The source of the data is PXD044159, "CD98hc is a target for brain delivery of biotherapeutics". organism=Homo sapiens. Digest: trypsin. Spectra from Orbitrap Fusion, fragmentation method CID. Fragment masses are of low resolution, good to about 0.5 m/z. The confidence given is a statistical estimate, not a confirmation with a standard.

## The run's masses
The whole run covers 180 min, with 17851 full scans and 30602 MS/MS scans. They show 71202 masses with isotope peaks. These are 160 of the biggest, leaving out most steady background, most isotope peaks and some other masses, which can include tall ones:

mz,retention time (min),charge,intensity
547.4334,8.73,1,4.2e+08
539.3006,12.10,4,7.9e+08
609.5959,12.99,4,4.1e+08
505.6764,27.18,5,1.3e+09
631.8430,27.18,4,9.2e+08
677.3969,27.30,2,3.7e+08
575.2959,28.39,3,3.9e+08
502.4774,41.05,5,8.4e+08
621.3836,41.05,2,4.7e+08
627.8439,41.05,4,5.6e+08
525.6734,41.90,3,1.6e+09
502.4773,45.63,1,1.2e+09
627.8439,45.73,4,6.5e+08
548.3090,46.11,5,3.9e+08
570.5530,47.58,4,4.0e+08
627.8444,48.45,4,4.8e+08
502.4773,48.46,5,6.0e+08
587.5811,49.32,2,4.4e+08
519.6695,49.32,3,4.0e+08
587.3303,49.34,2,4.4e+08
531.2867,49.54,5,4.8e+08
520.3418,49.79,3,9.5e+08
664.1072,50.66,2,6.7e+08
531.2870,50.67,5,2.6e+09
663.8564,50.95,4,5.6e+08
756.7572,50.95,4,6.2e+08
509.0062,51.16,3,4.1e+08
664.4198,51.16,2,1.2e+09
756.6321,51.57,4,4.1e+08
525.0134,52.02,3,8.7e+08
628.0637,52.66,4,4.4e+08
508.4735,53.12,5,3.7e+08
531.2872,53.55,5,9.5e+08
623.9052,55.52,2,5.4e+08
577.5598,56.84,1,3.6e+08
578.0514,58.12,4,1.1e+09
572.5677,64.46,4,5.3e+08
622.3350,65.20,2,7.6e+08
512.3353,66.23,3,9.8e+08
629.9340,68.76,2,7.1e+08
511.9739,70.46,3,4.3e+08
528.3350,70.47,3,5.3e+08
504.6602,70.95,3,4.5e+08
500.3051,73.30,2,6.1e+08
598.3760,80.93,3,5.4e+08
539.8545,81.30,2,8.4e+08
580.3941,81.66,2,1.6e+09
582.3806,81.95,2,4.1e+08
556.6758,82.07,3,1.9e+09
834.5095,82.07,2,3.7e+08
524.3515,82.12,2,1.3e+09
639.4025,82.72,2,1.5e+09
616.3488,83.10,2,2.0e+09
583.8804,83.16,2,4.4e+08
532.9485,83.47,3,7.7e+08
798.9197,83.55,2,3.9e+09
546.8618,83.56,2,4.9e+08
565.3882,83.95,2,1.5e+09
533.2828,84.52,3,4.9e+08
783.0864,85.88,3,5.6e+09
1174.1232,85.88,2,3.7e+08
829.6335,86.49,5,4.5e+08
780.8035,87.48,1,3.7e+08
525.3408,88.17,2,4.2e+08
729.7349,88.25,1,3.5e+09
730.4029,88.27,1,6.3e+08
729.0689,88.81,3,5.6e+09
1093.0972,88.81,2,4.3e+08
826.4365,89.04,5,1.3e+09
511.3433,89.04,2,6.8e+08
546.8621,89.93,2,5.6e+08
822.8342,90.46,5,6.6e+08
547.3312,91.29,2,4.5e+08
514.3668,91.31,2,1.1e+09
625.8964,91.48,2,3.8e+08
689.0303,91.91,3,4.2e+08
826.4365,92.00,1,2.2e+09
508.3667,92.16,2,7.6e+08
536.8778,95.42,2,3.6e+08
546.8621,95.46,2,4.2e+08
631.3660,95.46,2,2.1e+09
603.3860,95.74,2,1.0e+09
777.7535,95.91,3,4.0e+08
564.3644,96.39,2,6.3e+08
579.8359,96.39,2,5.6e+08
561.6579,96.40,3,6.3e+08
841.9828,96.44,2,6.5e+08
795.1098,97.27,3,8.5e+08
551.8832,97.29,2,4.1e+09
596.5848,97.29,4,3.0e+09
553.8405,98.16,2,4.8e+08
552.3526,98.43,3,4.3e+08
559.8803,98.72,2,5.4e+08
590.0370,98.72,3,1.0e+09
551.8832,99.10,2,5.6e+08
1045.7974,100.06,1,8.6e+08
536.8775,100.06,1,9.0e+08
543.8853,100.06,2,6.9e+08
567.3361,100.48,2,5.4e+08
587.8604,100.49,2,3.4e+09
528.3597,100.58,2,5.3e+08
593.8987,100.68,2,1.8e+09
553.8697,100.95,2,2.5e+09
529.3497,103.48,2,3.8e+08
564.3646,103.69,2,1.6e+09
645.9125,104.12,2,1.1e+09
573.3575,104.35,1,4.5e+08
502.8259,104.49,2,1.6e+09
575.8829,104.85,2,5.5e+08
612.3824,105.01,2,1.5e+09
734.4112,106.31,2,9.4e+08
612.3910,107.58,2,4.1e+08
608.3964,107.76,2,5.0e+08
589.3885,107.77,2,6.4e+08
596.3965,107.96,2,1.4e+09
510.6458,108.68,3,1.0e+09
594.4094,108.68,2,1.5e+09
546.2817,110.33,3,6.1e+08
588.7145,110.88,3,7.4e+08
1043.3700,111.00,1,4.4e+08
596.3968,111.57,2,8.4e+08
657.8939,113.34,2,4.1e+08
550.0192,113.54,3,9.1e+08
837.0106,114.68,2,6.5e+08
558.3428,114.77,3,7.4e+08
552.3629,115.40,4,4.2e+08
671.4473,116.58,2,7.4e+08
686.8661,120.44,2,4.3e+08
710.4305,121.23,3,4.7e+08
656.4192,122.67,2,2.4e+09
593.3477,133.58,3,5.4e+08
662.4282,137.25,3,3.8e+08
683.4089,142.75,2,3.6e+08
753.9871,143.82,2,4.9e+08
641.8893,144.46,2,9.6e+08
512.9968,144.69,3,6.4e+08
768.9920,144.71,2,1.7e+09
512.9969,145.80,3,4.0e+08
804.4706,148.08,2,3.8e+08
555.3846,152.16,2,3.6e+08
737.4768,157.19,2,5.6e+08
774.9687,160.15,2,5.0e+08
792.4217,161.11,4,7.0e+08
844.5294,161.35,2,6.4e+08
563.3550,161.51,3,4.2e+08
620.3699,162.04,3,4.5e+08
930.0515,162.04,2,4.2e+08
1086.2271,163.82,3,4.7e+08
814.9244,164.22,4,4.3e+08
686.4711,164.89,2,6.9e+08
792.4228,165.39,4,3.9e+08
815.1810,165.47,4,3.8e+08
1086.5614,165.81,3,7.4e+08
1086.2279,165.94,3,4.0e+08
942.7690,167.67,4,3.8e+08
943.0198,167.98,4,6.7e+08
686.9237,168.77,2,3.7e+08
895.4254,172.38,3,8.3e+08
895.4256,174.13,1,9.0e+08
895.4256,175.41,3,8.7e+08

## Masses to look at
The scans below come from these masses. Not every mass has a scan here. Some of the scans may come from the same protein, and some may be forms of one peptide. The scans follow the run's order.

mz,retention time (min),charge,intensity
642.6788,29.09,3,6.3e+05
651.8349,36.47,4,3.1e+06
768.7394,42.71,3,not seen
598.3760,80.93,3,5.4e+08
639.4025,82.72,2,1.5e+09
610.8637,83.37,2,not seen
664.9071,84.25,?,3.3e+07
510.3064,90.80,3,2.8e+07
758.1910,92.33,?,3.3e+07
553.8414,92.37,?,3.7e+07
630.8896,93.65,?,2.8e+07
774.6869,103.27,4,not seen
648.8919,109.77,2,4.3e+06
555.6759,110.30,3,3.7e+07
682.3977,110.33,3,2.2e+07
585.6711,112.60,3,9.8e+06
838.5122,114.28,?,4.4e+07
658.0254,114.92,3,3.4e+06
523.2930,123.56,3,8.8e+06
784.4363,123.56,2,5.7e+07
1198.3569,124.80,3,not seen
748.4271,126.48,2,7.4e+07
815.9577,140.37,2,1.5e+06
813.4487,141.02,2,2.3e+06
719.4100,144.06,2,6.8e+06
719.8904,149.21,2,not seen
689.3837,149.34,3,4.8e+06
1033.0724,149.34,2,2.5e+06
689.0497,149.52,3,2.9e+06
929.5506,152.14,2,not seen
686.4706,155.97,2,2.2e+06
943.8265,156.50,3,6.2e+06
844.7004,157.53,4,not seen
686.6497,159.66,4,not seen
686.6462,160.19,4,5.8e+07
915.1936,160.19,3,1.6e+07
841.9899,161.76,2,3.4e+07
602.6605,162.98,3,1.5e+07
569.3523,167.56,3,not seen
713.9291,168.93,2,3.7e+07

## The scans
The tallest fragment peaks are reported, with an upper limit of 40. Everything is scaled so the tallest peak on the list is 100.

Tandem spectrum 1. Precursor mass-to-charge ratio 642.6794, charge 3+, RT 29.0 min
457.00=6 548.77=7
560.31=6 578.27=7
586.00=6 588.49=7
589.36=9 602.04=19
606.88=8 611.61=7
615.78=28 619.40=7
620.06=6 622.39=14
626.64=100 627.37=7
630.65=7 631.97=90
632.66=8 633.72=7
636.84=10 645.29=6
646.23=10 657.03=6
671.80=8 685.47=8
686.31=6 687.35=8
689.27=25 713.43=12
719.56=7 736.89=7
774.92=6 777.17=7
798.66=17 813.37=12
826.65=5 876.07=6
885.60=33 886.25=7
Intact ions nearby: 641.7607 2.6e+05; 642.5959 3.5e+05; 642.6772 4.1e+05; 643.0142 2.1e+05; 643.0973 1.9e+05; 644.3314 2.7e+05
Candidate: [TMT6plex]-AGVMGPP[Oxidation]GSRGASGPAGVR
Confidence: 0.35
Annotated peaks: {"b10^2": 578.27, "b4": 588.49, "b11^2": 606.88, "b5-18": 627.37, "prec-18^3": 636.84, "b5": 645.29, "b16^2": 798.66, "y18^2": 813.37}

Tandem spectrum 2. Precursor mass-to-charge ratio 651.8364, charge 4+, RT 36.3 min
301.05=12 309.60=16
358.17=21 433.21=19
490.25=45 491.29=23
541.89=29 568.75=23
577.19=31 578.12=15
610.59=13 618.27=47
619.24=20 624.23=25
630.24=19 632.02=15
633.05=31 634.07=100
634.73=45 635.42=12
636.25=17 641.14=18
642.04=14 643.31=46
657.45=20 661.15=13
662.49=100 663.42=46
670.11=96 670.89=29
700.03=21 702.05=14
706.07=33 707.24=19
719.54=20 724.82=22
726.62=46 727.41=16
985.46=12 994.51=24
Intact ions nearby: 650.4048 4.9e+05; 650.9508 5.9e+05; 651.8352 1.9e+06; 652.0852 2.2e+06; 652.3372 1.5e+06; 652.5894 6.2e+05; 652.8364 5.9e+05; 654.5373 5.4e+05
Candidate: [TMT6plex]-GAP[Oxidation]GPDGNNGAQGPP[Oxidation]GPQGVQGGK[TMT6plex]
Confidence: 0.35
Annotated peaks: {"y4^2": 309.60, "b2": 358.17, "y2": 433.21, "y3": 490.25, "y4": 618.27, "y4+i": 619.24, "y11^2": 634.07, "b12^2": 641.14, "y12^2": 662.49, "b13^2": 670.11, "y13^2": 726.62}

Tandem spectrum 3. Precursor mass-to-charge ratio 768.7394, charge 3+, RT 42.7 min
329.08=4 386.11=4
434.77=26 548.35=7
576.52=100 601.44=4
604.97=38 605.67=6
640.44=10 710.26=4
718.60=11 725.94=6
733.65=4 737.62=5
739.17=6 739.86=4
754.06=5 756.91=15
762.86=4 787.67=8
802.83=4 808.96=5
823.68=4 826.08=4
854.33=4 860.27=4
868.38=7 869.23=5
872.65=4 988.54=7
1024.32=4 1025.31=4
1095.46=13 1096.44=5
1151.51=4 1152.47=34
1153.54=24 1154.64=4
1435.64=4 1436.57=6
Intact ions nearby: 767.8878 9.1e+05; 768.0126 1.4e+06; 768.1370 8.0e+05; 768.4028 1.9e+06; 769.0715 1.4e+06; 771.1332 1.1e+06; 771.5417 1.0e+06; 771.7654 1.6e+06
Candidate: [TMT6plex]-TGPP[Oxidation]GPSGISGP[Oxidation]P[Oxidation]GPP[Oxidation]GPAGK[TMT6plex]
Confidence: 0.35
Annotated peaks: {"y6^2": 386.11, "y7^2": 434.77, "y10^2": 576.52, "y11^2": 604.97, "b14^2": 718.60, "y17^2": 854.33, "y7": 868.38, "y10": 1151.51, "b14": 1436.57}

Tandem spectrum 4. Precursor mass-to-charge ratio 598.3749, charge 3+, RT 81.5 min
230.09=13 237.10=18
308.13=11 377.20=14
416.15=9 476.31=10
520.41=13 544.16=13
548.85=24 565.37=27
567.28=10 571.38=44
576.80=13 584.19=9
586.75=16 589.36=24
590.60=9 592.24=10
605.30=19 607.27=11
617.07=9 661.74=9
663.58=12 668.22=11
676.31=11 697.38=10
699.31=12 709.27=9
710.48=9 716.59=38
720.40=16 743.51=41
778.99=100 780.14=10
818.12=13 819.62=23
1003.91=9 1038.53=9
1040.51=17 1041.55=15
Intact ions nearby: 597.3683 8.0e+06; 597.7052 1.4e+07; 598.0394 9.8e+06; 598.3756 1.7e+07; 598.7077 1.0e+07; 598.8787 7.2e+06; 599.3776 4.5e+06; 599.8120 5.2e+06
Candidate: VHAYIISYLK[TMT6plex]K[TMT6plex]
Confidence: 0.99
Annotated peaks: {"b2": 237.10, "b3": 308.13, "y5^2": 548.85, "b5": 584.19, "y6^2": 605.30, "b6": 697.38, "y2-17": 716.59, "y8^2": 743.51, "y9^2": 778.99}

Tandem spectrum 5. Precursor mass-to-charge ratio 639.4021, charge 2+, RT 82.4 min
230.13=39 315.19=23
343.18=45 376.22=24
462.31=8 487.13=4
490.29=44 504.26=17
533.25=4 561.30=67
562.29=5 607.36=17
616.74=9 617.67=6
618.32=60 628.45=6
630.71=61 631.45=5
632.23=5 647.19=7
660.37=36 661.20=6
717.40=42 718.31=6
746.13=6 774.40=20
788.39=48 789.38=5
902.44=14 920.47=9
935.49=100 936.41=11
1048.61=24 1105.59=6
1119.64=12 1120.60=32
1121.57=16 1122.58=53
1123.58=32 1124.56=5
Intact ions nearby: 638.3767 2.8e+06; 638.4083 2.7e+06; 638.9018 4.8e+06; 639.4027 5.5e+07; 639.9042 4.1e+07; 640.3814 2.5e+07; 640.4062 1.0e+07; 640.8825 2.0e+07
Candidate: [TMT6plex]-LFAVNQK[TMT6plex]
Confidence: 0.99
Annotated peaks: {"a1": 315.19, "b1": 343.18, "y1": 376.22, "a2": 462.31, "y2-17": 487.13, "b2": 490.29, "y2": 504.26, "a3": 533.25, "b3": 561.30, "b3+i": 562.29, "y3": 618.32, "prec-18^2": 630.71, "b4": 660.37, "b4+i": 661.20, "y4": 717.40, "y4+i": 718.31, "b5": 774.40, "y5": 788.39, "y5+i": 789.38, "b6": 902.44, "y6": 935.49, "y6+i": 936.41}

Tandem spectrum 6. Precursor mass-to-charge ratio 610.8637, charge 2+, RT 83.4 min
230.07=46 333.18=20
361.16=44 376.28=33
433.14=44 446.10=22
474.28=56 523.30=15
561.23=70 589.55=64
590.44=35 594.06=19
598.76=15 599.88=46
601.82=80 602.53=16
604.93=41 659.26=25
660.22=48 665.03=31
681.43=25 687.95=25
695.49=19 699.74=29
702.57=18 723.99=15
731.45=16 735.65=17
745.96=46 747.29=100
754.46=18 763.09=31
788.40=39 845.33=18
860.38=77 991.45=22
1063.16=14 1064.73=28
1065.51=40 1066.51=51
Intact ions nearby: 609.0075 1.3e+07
Candidate: [TMT6plex]-MP[Oxidation]SARGK[TMT6plex]
Confidence: 0.65
Other possibilities: [TMT6plex]-M[Oxidation]PSARGK[TMT6plex] [0.25]
Positional isomers that this scan does not fully resolve.
Annotated peaks for the first candidate: {"a1": 333.18, "b1": 361.16, "y1": 376.28, "y2": 433.14, "a2": 446.10, "b2": 474.28, "b3": 561.23, "y3": 589.55, "prec-18^2": 601.82, "y4": 660.22, "y5": 747.29, "b5": 788.40, "b6": 845.33, "y6": 860.38}

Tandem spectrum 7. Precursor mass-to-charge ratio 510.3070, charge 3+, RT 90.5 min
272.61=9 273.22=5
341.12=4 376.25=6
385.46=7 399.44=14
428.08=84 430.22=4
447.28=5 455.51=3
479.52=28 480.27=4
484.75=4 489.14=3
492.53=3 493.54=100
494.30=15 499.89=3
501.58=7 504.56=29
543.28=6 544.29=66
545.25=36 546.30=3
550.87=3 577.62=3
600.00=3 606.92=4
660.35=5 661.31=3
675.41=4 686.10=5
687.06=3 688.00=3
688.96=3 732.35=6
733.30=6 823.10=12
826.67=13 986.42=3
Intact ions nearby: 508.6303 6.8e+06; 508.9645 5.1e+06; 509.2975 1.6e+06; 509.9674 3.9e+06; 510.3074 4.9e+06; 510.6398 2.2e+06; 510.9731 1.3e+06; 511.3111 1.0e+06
Candidate: [TMT6plex]-FLLGHGMPAK[TMT6plex]
Confidence: 0.99
Annotated peaks: {"y3^2": 272.61, "y1": 376.25, "b5^2": 399.44, "b6^2": 428.08, "y2-17": 430.22, "y2": 447.28, "b7^2": 493.54, "prec-18^3": 504.56, "y3": 544.29, "b4": 660.35, "y4": 675.41, "y5": 732.35}

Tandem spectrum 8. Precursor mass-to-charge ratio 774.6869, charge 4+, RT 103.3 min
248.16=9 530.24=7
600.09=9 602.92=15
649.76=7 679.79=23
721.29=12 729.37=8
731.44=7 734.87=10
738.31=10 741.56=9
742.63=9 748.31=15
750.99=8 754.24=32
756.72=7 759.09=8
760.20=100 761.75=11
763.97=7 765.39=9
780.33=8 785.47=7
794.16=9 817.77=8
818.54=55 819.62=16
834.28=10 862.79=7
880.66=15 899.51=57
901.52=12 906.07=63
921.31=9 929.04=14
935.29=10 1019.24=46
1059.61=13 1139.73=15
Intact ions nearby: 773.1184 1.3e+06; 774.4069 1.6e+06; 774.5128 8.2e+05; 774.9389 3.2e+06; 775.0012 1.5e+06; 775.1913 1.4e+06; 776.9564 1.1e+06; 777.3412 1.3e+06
Candidate: [TMT6plex]-LLPPPAPGSPAAPAAVSPAAGQPRPPAPASR
Confidence: 0.60
Annotated peaks: {"y19^3": 600.09, "y12^2": 602.92, "y22^3": 679.79, "b5-18": 729.37, "y25-18^3": 754.24, "y25^3": 760.20, "y16^2": 780.33, "b6": 818.54, "b6+i": 819.62, "b17^2": 862.79, "y19^2": 899.51, "y20^2": 935.29, "y22^2": 1019.24, "b9": 1059.61, "y25^2": 1139.73}

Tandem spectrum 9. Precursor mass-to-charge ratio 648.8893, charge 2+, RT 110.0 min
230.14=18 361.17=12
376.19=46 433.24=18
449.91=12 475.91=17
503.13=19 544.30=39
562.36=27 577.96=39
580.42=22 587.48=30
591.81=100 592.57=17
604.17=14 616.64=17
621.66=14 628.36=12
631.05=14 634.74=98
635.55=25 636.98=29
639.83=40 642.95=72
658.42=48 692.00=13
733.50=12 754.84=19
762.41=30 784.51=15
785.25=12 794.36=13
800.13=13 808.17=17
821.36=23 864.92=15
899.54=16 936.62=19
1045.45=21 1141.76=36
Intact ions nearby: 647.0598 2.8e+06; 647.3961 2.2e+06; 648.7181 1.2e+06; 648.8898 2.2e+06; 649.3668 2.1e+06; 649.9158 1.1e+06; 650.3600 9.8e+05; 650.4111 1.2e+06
Candidate: [TMT6plex]-MAATLFGK[TMT6plex]
Confidence: 0.99
Annotated peaks: {"b1": 361.17, "y1": 376.19, "y2": 433.24, "b3": 503.13, "y3-18": 562.36, "y3": 580.42, "b4": 604.17, "prec-18^2": 639.83, "y5": 794.36, "y7": 936.62}

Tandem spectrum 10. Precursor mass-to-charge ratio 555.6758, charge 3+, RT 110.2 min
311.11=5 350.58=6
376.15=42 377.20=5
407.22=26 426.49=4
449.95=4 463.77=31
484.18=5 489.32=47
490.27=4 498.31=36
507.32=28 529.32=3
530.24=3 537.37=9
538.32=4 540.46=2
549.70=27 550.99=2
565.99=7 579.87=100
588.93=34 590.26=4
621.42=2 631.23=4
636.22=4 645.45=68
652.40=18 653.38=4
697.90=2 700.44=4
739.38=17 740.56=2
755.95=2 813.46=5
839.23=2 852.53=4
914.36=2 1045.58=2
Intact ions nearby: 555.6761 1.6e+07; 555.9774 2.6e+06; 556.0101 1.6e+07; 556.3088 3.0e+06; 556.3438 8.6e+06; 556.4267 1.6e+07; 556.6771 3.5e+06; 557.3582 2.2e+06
Candidate: [TMT6plex]-VHAYIISYLK[TMT6plex]
Confidence: 0.99
Annotated peaks: {"y1": 376.15, "y1+i": 377.20, "b5^2": 407.22, "b6^2": 463.77, "y2": 489.32, "y2+i": 490.27, "b7-18^2": 498.31, "b7^2": 507.32, "b3": 537.37, "b3+i": 538.32, "prec-18^3": 549.70, "b8-18^2": 579.87, "b8^2": 588.93, "b9^2": 645.45, "y3": 652.40, "y3+i": 653.38, "b4": 700.44, "y4": 739.38, "y4+i": 740.56, "b5": 813.46, "y5": 852.53}

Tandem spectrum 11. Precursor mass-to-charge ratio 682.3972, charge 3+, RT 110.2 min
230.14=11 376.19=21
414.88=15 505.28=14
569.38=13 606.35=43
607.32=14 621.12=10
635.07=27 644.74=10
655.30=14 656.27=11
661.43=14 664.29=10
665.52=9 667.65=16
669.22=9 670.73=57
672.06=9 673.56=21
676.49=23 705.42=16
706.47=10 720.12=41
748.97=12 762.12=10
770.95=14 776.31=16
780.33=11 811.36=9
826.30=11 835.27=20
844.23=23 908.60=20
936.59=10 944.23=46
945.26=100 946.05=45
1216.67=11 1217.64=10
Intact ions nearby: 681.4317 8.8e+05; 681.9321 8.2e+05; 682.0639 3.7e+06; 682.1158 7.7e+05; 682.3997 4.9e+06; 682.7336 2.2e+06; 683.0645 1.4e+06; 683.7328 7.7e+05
Candidate: [TMT6plex]-QQWRPVLMAVTEK[TMT6plex] picked at isotope +1
Confidence: 0.85
Annotated peaks: {"y1": 376.19, "b4^2": 414.88, "y2": 505.28, "b7^2": 569.38, "y3": 606.35, "y3+i": 607.32, "b8^2": 635.07, "b3-17": 655.30, "b9-18^2": 661.43, "b9^2": 670.73, "y4": 705.42, "b10^2": 720.12, "y5": 776.31, "y11^2": 780.33, "b4-17": 811.36, "b12^2 or y12-18^2": 835.27, "y12^2": 844.23, "y9": 1216.67, "y9+i": 1217.64}

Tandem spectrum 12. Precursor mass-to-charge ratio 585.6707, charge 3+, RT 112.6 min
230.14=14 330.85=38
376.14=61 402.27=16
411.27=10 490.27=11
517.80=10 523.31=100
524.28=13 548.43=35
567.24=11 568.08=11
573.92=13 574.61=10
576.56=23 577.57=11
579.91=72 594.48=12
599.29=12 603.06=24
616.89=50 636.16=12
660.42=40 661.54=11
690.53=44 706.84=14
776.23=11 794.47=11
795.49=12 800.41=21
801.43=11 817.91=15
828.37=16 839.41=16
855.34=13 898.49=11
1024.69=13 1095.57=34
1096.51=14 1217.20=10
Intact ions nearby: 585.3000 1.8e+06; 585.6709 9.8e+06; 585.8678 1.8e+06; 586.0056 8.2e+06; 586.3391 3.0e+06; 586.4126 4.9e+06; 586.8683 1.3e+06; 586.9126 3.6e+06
Candidate: [TMT6plex]-LFFTTANAHFK[TMT6plex]
Confidence: 0.99
Annotated peaks: {"y3^2": 330.85, "y1": 376.14, "b5-18^2": 411.27, "b2": 490.27, "y2": 523.31, "y2+i": 524.28, "b8^2": 548.43, "prec-18^3": 579.91, "b9^2": 616.89, "y3": 660.42, "y3+i": 661.54, "b10^2": 690.53, "y10^2": 706.84, "b5": 839.41, "b8": 1095.57, "b8+i": 1096.51}

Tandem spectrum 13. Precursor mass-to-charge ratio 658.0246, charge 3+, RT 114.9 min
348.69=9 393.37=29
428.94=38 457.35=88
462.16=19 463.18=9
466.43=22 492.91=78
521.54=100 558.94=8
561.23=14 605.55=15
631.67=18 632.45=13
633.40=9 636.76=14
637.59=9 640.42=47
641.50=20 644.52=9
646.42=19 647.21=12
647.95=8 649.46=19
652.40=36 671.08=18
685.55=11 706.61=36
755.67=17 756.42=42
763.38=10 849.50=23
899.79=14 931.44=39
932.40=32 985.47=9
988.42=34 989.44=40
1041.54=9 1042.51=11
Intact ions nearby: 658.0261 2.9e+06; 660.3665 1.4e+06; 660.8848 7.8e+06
Candidate: [TMT6plex]-VAAATAAAGAGPAMAVWTR
Confidence: 0.90
Annotated peaks: {"b8^2": 428.94, "b9^2": 457.35, "y3": 462.16, "y8^2": 466.43, "b10^2": 492.91, "b11^2": 521.54, "y11^2": 558.94, "y4": 561.23, "b13^2": 605.55, "b14^2": 671.08, "b15^2": 706.61, "y6": 763.38, "b18^2": 899.79, "y8": 931.44, "y9": 988.42, "b11": 1041.54}

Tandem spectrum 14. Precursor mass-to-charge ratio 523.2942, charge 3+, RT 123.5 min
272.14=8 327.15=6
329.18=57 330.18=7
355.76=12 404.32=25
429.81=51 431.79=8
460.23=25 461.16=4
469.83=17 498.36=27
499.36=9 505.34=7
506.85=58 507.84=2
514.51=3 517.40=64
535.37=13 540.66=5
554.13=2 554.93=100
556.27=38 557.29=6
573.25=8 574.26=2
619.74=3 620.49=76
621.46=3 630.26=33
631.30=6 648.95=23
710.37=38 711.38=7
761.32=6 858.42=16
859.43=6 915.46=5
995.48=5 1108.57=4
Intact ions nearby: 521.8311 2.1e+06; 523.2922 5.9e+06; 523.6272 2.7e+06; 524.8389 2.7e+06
Candidate: [TMT6plex]-VGLGPGPMGLMGPR
Confidence: 0.99
Annotated peaks: {"y2": 272.14, "b5^2": 327.15, "y3 or b1": 329.18, "b6^2": 355.76, "b7^2": 404.32, "y8^2": 429.81, "y4": 460.23, "y4+i": 461.16, "b8^2": 469.83, "b9^2": 498.36, "y10^2": 506.85, "prec-18^3": 517.40, "y11^2": 535.37, "b10^2": 554.93, "b4": 556.27, "b4+i": 557.29, "y5": 573.25, "y5+i": 574.26, "b11^2 or y13^2": 620.49, "y6": 630.26, "y6+i": 631.30, "b12^2": 648.95, "b6": 710.37, "b6+i": 711.38, "y7": 761.32, "y8": 858.42, "y8+i": 859.43, "y9": 915.46, "b9": 995.48, "b10": 1108.57}

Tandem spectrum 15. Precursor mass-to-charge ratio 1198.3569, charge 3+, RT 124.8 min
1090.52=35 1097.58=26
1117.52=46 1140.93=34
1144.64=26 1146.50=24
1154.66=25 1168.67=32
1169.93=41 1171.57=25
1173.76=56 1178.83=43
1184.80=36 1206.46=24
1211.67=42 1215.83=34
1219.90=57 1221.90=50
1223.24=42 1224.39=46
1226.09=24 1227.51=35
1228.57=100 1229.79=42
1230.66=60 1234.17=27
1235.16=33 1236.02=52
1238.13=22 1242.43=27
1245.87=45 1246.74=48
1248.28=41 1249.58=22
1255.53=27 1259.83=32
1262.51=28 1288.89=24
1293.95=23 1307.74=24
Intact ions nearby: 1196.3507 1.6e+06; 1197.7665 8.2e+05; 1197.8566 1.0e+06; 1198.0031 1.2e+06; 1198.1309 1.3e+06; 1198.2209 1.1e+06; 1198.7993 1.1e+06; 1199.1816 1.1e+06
Candidate: no confident match

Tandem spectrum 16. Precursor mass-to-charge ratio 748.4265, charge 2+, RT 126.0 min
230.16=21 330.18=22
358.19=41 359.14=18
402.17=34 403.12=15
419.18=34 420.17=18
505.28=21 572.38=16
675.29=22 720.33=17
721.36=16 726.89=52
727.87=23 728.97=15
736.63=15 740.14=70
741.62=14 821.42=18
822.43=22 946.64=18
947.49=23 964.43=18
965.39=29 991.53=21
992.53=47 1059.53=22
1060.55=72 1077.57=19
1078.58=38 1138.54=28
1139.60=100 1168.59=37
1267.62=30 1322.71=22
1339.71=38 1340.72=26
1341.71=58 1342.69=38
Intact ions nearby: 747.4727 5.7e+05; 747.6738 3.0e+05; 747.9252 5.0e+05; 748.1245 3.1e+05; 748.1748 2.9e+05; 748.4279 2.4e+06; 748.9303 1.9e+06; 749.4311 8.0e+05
Candidate: [TMT6plex]-QFGLTTSIPFR
Confidence: 0.99
Annotated peaks: {"a1": 330.18, "b1": 358.19, "y3-17 or y7-18^2": 402.17, "y3": 419.18, "b2": 505.28, "b4": 675.29, "y6": 720.33, "y7": 821.42, "b7-17": 947.49, "b7": 964.43, "y9": 991.53, "b8-18": 1059.53, "b8-17": 1060.55, "b8": 1077.57, "y10": 1138.54}

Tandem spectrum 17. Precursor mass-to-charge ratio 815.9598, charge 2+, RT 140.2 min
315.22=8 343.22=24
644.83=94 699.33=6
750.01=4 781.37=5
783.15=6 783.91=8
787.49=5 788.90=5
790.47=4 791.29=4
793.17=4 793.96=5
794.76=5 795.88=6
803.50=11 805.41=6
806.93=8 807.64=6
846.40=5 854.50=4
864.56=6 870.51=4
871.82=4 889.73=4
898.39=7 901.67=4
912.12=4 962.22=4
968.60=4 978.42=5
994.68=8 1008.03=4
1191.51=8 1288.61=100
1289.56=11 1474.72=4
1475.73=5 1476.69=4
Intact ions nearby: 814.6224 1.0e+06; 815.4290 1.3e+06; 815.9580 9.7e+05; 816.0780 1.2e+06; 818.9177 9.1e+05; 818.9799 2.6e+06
Candidate: [TMT6plex]-LPPTFFC[Carbamidomethyl]YK[TMT6plex]
Confidence: 0.35
Annotated peaks: {"a1": 315.22, "b1": 343.22, "y8^2": 644.83, "y3": 699.33, "prec-18^2": 806.93, "y4": 846.40, "y7": 1191.51, "y8": 1288.61, "y8+i": 1289.56}

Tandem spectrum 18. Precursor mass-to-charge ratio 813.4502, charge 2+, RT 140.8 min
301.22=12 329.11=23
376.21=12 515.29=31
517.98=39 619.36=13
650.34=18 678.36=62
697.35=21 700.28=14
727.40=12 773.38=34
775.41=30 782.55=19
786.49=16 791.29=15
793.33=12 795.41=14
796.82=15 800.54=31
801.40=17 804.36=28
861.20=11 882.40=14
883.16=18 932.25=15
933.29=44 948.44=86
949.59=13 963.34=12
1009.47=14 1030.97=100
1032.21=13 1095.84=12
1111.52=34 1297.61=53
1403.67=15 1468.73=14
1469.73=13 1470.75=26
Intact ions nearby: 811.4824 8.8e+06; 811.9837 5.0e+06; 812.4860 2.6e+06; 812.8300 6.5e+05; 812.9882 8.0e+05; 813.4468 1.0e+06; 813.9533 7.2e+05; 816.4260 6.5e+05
Candidate: [TMT6plex]-VWYPMTGWK[TMT6plex]
Confidence: 0.99
Annotated peaks: {"a1": 301.22, "b1": 329.11, "y1": 376.21, "b2": 515.29, "y3": 619.36, "a3": 650.34, "b3": 678.36, "b4": 775.41, "prec-18^2": 804.36, "y6": 948.44, "y6+i": 949.59, "y7": 1111.52, "y8": 1297.61}

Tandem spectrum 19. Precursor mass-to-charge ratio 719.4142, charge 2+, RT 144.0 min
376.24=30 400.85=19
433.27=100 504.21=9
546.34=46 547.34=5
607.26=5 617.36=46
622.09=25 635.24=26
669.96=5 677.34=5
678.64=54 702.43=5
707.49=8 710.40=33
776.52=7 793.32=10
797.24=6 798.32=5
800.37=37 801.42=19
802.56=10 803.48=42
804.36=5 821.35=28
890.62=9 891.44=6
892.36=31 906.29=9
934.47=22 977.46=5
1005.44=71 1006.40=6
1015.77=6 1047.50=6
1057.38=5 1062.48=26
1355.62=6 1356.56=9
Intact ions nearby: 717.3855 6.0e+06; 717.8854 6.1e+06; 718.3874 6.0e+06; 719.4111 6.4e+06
Candidate: VYGALMWALGK[TMT6plex]
Confidence: 0.99
Annotated peaks: {"y1": 376.24, "y2": 433.27, "b5": 504.21, "y3": 546.34, "y3+i": 547.34, "a6": 607.26, "y4": 617.36, "b6": 635.24, "y10^2": 669.96, "prec-18^2": 710.40, "a7": 793.32, "y5": 803.48, "b7": 821.35, "b8": 892.36, "y6": 934.47, "a9": 977.46, "b9": 1005.44, "b9+i": 1006.40, "y7": 1047.50, "b10": 1062.48}

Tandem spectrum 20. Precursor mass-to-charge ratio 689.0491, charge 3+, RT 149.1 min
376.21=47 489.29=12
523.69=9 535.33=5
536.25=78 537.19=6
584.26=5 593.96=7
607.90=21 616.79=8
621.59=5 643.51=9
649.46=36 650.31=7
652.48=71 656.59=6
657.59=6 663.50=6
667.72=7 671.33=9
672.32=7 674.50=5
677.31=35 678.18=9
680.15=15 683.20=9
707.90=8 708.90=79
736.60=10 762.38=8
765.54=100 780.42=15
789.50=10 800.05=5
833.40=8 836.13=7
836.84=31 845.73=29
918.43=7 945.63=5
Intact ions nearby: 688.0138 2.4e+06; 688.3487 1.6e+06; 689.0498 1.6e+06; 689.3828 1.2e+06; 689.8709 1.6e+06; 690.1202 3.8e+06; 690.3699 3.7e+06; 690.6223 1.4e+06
Candidate: [TMT6plex]-ISVC[Carbamidomethyl]QQTWALLC[Carbamidomethyl]K[TMT6plex]
Confidence: 0.99
Annotated peaks: {"y1": 376.21, "b7^2": 523.69, "y2": 536.25, "y2+i": 537.19, "b8-18^2": 607.90, "b8^2": 616.79, "b9-18^2": 643.51, "y3": 649.46, "y3+i": 650.31, "b9^2": 652.48, "b4-18": 671.33, "prec-18^3": 683.20, "b10^2": 708.90, "y4": 762.38, "b11^2": 765.54, "a5": 789.50, "y5": 833.40, "b12^2": 845.73}

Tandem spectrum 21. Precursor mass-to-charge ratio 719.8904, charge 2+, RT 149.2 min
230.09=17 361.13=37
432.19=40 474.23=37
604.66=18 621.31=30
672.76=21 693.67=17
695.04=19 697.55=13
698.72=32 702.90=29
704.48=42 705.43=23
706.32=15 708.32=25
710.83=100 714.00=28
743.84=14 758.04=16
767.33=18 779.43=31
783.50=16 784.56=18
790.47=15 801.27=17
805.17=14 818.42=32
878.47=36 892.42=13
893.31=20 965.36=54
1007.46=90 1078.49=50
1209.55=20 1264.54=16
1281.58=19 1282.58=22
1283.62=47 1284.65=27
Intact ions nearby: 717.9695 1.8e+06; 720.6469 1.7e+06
Candidate: [TMT6plex]-MLFSAVEWAR
Confidence: 0.99
Annotated peaks: {"b1": 361.13, "y3": 432.19, "b2": 474.23, "b3": 621.31, "b4": 708.32, "prec-18^2": 710.83, "b5": 779.43, "y7-17": 801.27, "y7": 818.42, "b6": 878.47, "y8": 965.36, "b7": 1007.46, "y9": 1078.49, "b9": 1264.54}

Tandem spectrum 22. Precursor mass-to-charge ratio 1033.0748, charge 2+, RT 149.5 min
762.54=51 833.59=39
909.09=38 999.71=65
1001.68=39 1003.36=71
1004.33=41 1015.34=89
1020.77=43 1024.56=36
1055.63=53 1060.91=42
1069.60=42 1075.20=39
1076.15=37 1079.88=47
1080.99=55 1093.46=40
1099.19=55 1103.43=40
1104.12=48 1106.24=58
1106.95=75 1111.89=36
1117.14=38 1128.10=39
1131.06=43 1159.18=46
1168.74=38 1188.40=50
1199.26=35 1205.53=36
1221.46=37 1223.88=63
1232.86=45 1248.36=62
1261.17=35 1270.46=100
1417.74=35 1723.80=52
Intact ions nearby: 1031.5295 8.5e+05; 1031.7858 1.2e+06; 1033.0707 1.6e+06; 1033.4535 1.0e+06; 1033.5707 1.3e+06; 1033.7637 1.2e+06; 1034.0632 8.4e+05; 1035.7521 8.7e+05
Candidate: [TMT6plex]-ISVC[Carbamidomethyl]QQTWALLC[Carbamidomethyl]K[TMT6plex]
Confidence: 0.55
Other possibilities: [TMT6plex]-TMWFAGGFHRVAVK[TMT6plex] [0.05]
The evidence is split between these peptides.
Annotated peaks for the first candidate: {"y4": 762.54, "y5": 833.59, "b8": 1232.86}

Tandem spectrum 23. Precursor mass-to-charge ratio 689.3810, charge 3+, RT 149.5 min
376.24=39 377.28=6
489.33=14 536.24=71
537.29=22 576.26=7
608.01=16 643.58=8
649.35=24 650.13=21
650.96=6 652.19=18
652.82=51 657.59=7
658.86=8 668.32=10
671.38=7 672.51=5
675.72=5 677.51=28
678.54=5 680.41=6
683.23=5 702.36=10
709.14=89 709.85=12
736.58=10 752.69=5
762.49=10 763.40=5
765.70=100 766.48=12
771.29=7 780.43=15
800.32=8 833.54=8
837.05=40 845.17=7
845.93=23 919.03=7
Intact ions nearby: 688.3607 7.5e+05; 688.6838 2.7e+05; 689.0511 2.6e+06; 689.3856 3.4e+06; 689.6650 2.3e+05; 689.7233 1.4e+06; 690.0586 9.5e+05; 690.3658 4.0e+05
Candidate: [TMT6plex]-ISVC[Carbamidomethyl]QQ[Deamidated]TWALLC[Carbamidomethyl]K[TMT6plex]
Confidence: 0.35
Other possibilities: [TMT6plex]-ISVC[Carbamidomethyl]QQTWALLC[Carbamidomethyl]K[TMT6plex] picked at isotope +1 [0.30]; [TMT6plex]-ISVC[Carbamidomethyl]Q[Deamidated]QTWALLC[Carbamidomethyl]K[TMT6plex] [0.25]
Either deamidation, or the instrument picked a heavier isotope.
Annotated peaks for the first candidate: {"y1": 376.24, "y1+i": 377.28, "y2": 536.24, "y2+i": 537.29, "y3": 649.35, "b9^2": 652.82, "b4-18": 671.38, "y9-18^2": 680.41, "b10^2": 709.14, "y4": 762.49, "y4+i": 763.40, "b11^2": 765.70, "b5-17": 800.32, "y5": 833.54, "b12-18^2": 837.05, "b12^2": 845.93}

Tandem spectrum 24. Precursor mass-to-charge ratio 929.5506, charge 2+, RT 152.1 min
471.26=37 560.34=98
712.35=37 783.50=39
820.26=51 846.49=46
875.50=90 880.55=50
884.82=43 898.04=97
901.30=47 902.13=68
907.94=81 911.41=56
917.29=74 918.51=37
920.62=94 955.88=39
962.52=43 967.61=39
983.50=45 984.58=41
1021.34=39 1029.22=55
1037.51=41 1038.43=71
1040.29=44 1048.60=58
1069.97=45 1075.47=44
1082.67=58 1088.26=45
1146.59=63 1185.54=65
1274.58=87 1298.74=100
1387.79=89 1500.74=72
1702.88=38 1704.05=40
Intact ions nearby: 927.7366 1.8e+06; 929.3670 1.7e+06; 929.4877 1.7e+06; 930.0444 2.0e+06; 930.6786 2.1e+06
Candidate: [TMT6plex]-QLLQATVVLC[Carbamidomethyl]QSLR
Confidence: 0.90
Annotated peaks: {"b2": 471.26, "b4": 712.35, "b5": 783.50, "y7": 875.50, "prec-18^2": 920.62, "b7": 983.50, "y9": 1075.47, "b8": 1082.67, "y10": 1146.59, "y11": 1274.58, "y12": 1387.79, "y13": 1500.74}

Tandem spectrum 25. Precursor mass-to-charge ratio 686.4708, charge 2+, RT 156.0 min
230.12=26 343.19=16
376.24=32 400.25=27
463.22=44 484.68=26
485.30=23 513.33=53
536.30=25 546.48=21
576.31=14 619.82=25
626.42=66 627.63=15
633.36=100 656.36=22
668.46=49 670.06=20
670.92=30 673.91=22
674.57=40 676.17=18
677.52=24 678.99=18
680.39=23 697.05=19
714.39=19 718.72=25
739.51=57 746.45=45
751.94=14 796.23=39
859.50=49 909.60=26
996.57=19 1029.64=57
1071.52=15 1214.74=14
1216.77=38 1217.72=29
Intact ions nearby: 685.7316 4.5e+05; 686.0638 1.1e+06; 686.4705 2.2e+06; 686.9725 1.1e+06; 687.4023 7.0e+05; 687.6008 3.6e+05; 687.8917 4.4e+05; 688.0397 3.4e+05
Candidate: [TMT6plex]-IGILIGISK[TMT6plex]
Confidence: 0.99
Annotated peaks: {"b1": 343.19, "y1": 376.24, "b2": 400.25, "y2": 463.22, "a3": 485.30, "b3": 513.33, "y3": 576.31, "b4": 626.42, "y4": 633.36, "prec-18^2": 677.52, "b5": 739.51, "y5": 746.45, "y6": 859.50, "b7": 909.60, "b8": 996.57, "y8": 1029.64}

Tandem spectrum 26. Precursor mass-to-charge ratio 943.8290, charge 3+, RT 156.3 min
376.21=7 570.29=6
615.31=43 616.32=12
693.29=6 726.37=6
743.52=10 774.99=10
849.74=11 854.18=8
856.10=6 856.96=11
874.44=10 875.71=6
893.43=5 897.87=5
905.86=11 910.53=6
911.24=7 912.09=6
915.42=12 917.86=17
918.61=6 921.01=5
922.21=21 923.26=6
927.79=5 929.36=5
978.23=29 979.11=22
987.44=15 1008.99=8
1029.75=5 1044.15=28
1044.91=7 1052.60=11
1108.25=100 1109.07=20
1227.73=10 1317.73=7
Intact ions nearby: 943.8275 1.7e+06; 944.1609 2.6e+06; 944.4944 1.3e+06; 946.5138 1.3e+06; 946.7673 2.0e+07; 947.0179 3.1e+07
Candidate: [TMT6plex]-QYVGAAHGMAGIYYMLMQPAAK[TMT6plex]
Confidence: 0.90
Annotated peaks: {"y1": 376.21, "y4": 615.31, "y4+i": 616.32, "b12^2": 693.29, "y5-17": 726.37, "y5": 743.52, "b13^2": 774.99, "y6": 874.44, "b15^2": 922.21, "b16^2": 978.23, "y7": 987.44, "b17^2": 1044.15, "b18^2": 1108.25, "b21^2": 1227.73}

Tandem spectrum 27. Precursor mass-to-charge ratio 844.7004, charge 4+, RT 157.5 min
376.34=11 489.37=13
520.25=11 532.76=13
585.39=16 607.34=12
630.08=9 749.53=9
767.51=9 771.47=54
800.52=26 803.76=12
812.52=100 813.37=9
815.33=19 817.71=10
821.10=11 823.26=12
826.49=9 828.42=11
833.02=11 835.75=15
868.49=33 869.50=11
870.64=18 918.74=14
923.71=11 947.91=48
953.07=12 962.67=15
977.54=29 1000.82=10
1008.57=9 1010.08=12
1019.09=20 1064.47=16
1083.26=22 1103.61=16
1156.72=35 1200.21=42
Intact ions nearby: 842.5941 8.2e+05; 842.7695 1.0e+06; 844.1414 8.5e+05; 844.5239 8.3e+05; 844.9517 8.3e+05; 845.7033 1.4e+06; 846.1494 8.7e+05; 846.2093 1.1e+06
Candidate: [TMT6plex]-TC[Carbamidomethyl]APLAVLQGHSASITSLQFSPLC[Carbamidomethyl]SGSK[TMT6plex]
Confidence: 0.90
Annotated peaks: {"y1": 376.34, "y7^2": 489.37, "y3": 520.25, "y8^2": 532.76, "y4": 607.34, "y5": 767.51, "y13^2": 821.10, "b15^2": 868.49, "b17^2 or y26^3": 962.67, "y7": 977.54, "b18-18^2 or y27-18^3": 1010.08, "b18^2": 1019.09, "y8": 1064.47, "b19^2": 1083.26, "b20^2": 1156.72, "b21^2": 1200.21}

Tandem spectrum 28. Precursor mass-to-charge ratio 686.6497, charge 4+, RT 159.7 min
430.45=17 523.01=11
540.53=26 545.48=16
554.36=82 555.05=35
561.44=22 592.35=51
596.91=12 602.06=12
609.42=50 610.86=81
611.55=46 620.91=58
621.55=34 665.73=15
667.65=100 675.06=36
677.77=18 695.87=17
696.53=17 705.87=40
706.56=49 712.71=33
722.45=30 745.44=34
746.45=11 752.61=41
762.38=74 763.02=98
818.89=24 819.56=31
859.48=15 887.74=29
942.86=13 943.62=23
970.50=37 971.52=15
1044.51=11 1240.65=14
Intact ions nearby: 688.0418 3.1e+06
Candidate: [TMT6plex]-FALPSPQHILGLPVGQHIYLSAR
Confidence: 0.99
Annotated peaks: {"y7^2 or b2-18": 430.45, "y9^2": 523.01, "b8^2": 554.36, "b3": 561.44, "y16^3 or y5-17": 592.35, "y5": 609.42, "b9^2": 610.86, "y11^2": 620.91, "b10^2": 667.65, "b17^3": 675.06, "y12^2": 677.77, "b11^2": 695.87, "y13^2": 705.87, "b18^3": 712.71, "y6": 722.45, "b5": 745.44, "b5+i": 746.45, "b12^2": 752.61, "y14^2": 762.38, "y15^2": 818.89, "y7": 859.48, "y16^2": 887.74, "b7": 970.50, "b7+i": 971.52, "y9": 1044.51, "y11": 1240.65}

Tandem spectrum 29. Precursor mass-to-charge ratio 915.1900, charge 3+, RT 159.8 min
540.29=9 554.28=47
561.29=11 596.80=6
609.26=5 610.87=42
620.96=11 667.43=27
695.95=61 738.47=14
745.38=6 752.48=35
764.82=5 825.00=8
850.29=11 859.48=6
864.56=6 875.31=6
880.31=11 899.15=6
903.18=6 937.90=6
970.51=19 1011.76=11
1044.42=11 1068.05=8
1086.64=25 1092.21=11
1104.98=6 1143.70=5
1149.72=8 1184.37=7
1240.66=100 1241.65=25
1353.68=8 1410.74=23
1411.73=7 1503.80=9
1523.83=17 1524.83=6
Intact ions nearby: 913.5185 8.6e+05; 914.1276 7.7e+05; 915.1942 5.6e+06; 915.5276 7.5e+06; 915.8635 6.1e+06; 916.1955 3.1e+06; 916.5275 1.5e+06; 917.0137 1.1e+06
The same neutral mass as scan 28, at another charge and at about the same time. The peaks in common include scan 28's b10^2, b11^2, b12^2, y5, y7, y9, y11 and y11^2.
Candidate: [TMT6plex]-FALPSPQHILGLPVGQHIYLSAR
Confidence: 0.99
Annotated peaks: {"b8^2": 554.28, "b3": 561.29, "y5": 609.26, "b9^2": 610.87, "y11^2": 620.96, "b10^2": 667.43, "b11^2": 695.95, "b5": 745.38, "b12^2": 752.48, "b14^2": 850.29, "y7": 859.48, "b7": 970.51, "b17^2": 1011.76, "y9": 1044.42, "b18^2": 1068.05, "y20^2": 1092.21, "y10": 1143.70, "b19^2": 1149.72, "y22^2": 1184.37, "y11": 1240.66, "y11+i": 1241.65, "y12": 1353.68, "y13": 1410.74, "y13+i": 1411.73, "b12": 1503.80, "y14": 1523.83, "y14+i": 1524.83}

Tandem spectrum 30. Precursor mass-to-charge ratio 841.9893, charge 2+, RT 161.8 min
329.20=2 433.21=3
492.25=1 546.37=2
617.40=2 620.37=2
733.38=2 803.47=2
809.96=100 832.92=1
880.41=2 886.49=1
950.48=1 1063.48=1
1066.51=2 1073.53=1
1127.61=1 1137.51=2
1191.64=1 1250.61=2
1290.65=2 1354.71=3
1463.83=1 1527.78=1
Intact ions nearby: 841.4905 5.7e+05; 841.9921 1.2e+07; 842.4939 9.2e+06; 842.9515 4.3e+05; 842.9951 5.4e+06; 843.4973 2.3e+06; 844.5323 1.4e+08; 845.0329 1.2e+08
Compared with scan 19, the neutral mass is about 245.15 Da heavier. Shared peaks include scan 19's y2, y3, y4 and y5. Shifted by that mass: scan 19's b6 to 880.41, b7 to 1066.51, b8 to 1137.51, b9 to 1250.61.
Candidate: [TMT6plex]-VYGALM[Oxidation]WALGK[TMT6plex]
Confidence: 0.99
Annotated peaks: {"b1": 329.20, "y2": 433.21, "b2": 492.25, "y3": 546.37, "y4": 617.40, "b5": 733.38, "y5": 803.47, "b6": 880.41, "b7": 1066.51, "b8": 1137.51, "b9": 1250.61, "y10": 1354.71}

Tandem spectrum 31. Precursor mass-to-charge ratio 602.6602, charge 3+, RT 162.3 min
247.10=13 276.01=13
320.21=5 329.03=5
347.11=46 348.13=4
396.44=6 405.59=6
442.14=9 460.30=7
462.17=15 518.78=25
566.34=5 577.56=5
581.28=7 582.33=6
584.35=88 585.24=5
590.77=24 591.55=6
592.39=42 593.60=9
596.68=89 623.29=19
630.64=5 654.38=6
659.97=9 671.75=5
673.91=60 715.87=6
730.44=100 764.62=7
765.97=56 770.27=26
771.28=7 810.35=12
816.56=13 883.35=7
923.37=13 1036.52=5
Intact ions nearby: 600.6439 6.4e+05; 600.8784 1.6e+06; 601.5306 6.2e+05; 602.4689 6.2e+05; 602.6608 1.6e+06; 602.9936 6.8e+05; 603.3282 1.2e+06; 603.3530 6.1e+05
Candidate: [TMT6plex]-TFSSSALLM[Oxidation]YLATR
Confidence: 0.99
Annotated peaks: {"y2": 276.01, "y3-18": 329.03, "y3": 347.11, "y7^2 or y4-18": 442.14, "b7^2": 462.17, "b8^2": 518.78, "b9^2": 592.39, "prec-18^3": 596.68, "y5": 623.29, "b10^2": 673.91, "b11^2": 730.44, "b12^2": 765.97, "y6": 770.27, "y6+i": 771.28, "b6": 810.35, "b13^2": 816.56, "y7": 883.35, "b7": 923.37, "b8": 1036.52}

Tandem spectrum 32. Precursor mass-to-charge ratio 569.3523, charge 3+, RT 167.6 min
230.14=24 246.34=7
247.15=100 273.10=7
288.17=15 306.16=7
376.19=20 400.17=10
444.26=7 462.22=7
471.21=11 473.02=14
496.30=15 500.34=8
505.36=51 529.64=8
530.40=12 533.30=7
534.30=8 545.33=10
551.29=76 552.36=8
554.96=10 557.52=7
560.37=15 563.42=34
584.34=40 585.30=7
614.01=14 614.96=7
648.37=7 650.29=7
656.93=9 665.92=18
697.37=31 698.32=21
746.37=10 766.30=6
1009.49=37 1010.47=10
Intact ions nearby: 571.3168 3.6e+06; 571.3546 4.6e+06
Candidate: [TMT6plex]-LQIIPTLC[Carbamidomethyl]HLLR
Confidence: 0.95
Annotated peaks: {"y2": 288.17, "b2": 471.21, "y8^2": 505.36, "prec-18^3": 563.42, "b3": 584.34, "b3+i": 585.30, "b4": 697.37, "y5": 698.32, "b11^2": 766.30, "y8": 1009.49, "y8+i": 1010.47}

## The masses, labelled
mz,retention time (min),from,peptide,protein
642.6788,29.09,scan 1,[TMT6plex]-AGVMGPP[Oxidation]GSRGASGPAGVR (only a guess),"COL1A2, if the peptide is right"
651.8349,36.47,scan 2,[TMT6plex]-GAP[Oxidation]GPDGNNGAQGPP[Oxidation]GPQGVQGGK[TMT6plex] (only a guess),"COL1A2, if the peptide is right"
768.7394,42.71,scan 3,[TMT6plex]-TGPP[Oxidation]GPSGISGP[Oxidation]P[Oxidation]GPP[Oxidation]GPAGK[TMT6plex] (only a guess),"COL1A2, if the peptide is right"
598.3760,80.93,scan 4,VHAYIISYLK[TMT6plex]K[TMT6plex],EHD2 (or a close relative)
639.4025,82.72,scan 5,[TMT6plex]-LFAVNQK[TMT6plex],LAMA2
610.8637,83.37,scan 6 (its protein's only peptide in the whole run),[TMT6plex]-MP[Oxidation]SARGK[TMT6plex] (site uncertain),OR7G1 (or a close relative) (rests on one peptide)
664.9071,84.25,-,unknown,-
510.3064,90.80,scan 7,[TMT6plex]-FLLGHGMPAK[TMT6plex],ABCA8
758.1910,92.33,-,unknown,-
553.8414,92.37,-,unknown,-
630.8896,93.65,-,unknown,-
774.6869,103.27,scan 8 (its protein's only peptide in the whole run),[TMT6plex]-LLPPPAPGSPAAPAAVSPAAGQPRPPAPASR (uncertain),"SIK3, if the peptide is right (rests on one peptide)"
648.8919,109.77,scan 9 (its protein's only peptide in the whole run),[TMT6plex]-MAATLFGK[TMT6plex],RMDN2 (rests on one peptide)
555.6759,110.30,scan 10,[TMT6plex]-VHAYIISYLK[TMT6plex],EHD2 (or a close relative)
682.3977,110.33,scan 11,[TMT6plex]-QQWRPVLMAVTEK[TMT6plex] picked at isotope +1,SNTB2
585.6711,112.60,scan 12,[TMT6plex]-LFFTTANAHFK[TMT6plex],DMXL2
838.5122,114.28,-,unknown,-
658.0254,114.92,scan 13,[TMT6plex]-VAAATAAAGAGPAMAVWTR,SNTB2
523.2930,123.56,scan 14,[TMT6plex]-VGLGPGPMGLMGPR,COL1A2
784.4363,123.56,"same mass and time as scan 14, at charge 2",[TMT6plex]-VGLGPGPMGLMGPR,COL1A2
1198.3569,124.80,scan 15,unknown,-
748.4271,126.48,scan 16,[TMT6plex]-QFGLTTSIPFR,LAMA2
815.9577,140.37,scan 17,[TMT6plex]-LPPTFFC[Carbamidomethyl]YK[TMT6plex] (only a guess),"RANBP2, if the peptide is right"
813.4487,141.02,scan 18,[TMT6plex]-VWYPMTGWK[TMT6plex],DMXL2
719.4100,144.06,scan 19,VYGALMWALGK[TMT6plex],EHD2
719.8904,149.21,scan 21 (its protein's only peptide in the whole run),[TMT6plex]-MLFSAVEWAR,NR2F2 (rests on one peptide)
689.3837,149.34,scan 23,[TMT6plex]-ISVC[Carbamidomethyl]QQ[Deamidated]TWALLC[Carbamidomethyl]K[TMT6plex] (uncertain),ABCA8
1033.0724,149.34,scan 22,[TMT6plex]-ISVC[Carbamidomethyl]QQTWALLC[Carbamidomethyl]K[TMT6plex] (uncertain),"ABCA8, if the peptide is right"
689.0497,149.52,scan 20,[TMT6plex]-ISVC[Carbamidomethyl]QQTWALLC[Carbamidomethyl]K[TMT6plex],ABCA8
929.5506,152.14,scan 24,[TMT6plex]-QLLQATVVLC[Carbamidomethyl]QSLR,SESTD1
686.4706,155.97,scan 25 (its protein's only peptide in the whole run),[TMT6plex]-IGILIGISK[TMT6plex],IRAK3 (rests on one peptide)
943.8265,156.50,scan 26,[TMT6plex]-QYVGAAHGMAGIYYMLMQPAAK[TMT6plex],LANCL2
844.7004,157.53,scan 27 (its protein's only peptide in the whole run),[TMT6plex]-TC[Carbamidomethyl]APLAVLQGHSASITSLQFSPLC[Carbamidomethyl]SGSK[TMT6plex],PHIP (rests on one peptide)
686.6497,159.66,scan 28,[TMT6plex]-FALPSPQHILGLPVGQHIYLSAR,CYB5R3
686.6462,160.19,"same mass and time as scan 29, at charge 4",[TMT6plex]-FALPSPQHILGLPVGQHIYLSAR,CYB5R3
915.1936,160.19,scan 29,[TMT6plex]-FALPSPQHILGLPVGQHIYLSAR,CYB5R3
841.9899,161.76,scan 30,[TMT6plex]-VYGALM[Oxidation]WALGK[TMT6plex],EHD2
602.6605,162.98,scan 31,[TMT6plex]-TFSSSALLM[Oxidation]YLATR,LAMA2
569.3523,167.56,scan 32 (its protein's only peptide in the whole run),[TMT6plex]-LQIIPTLC[Carbamidomethyl]HLLR,GSDME (rests on one peptide)
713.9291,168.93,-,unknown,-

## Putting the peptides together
- Scans 4, 10, 19 and 30: 3 peptides of EH domain-containing protein 2 (EHD2, Q9NZN4). These scans cover residues 232-242 and 306-316 of its 543 residues. 2 of the peptides could also come from a close relative.
- Scans 5, 16 and 31: 3 peptides of Laminin subunit alpha-2 (LAMA2, P24043). These scans cover residues 1803-1809, 2370-2383 and 3075-3085 of its 3122 residues.
- Scans 7, 20 and 23: 2 peptides of ABC-type organic anion transporter ABCA8 (ABCA8, O94911). These scans cover residues 6-18 and 139-148 of its 1621 residues. Scan 22 may belong here too.
- Scans 11 and 13: 2 peptides of Beta-2-syntrophin (SNTB2, Q13425). These scans cover residues 3-21 and 343-355 of its 540 residues.
- Scans 12 and 18: 2 peptides of DmX-like protein 2 (DMXL2, Q8TDJ6). These scans cover residues 196-204 and 1884-1894 of its 3036 residues.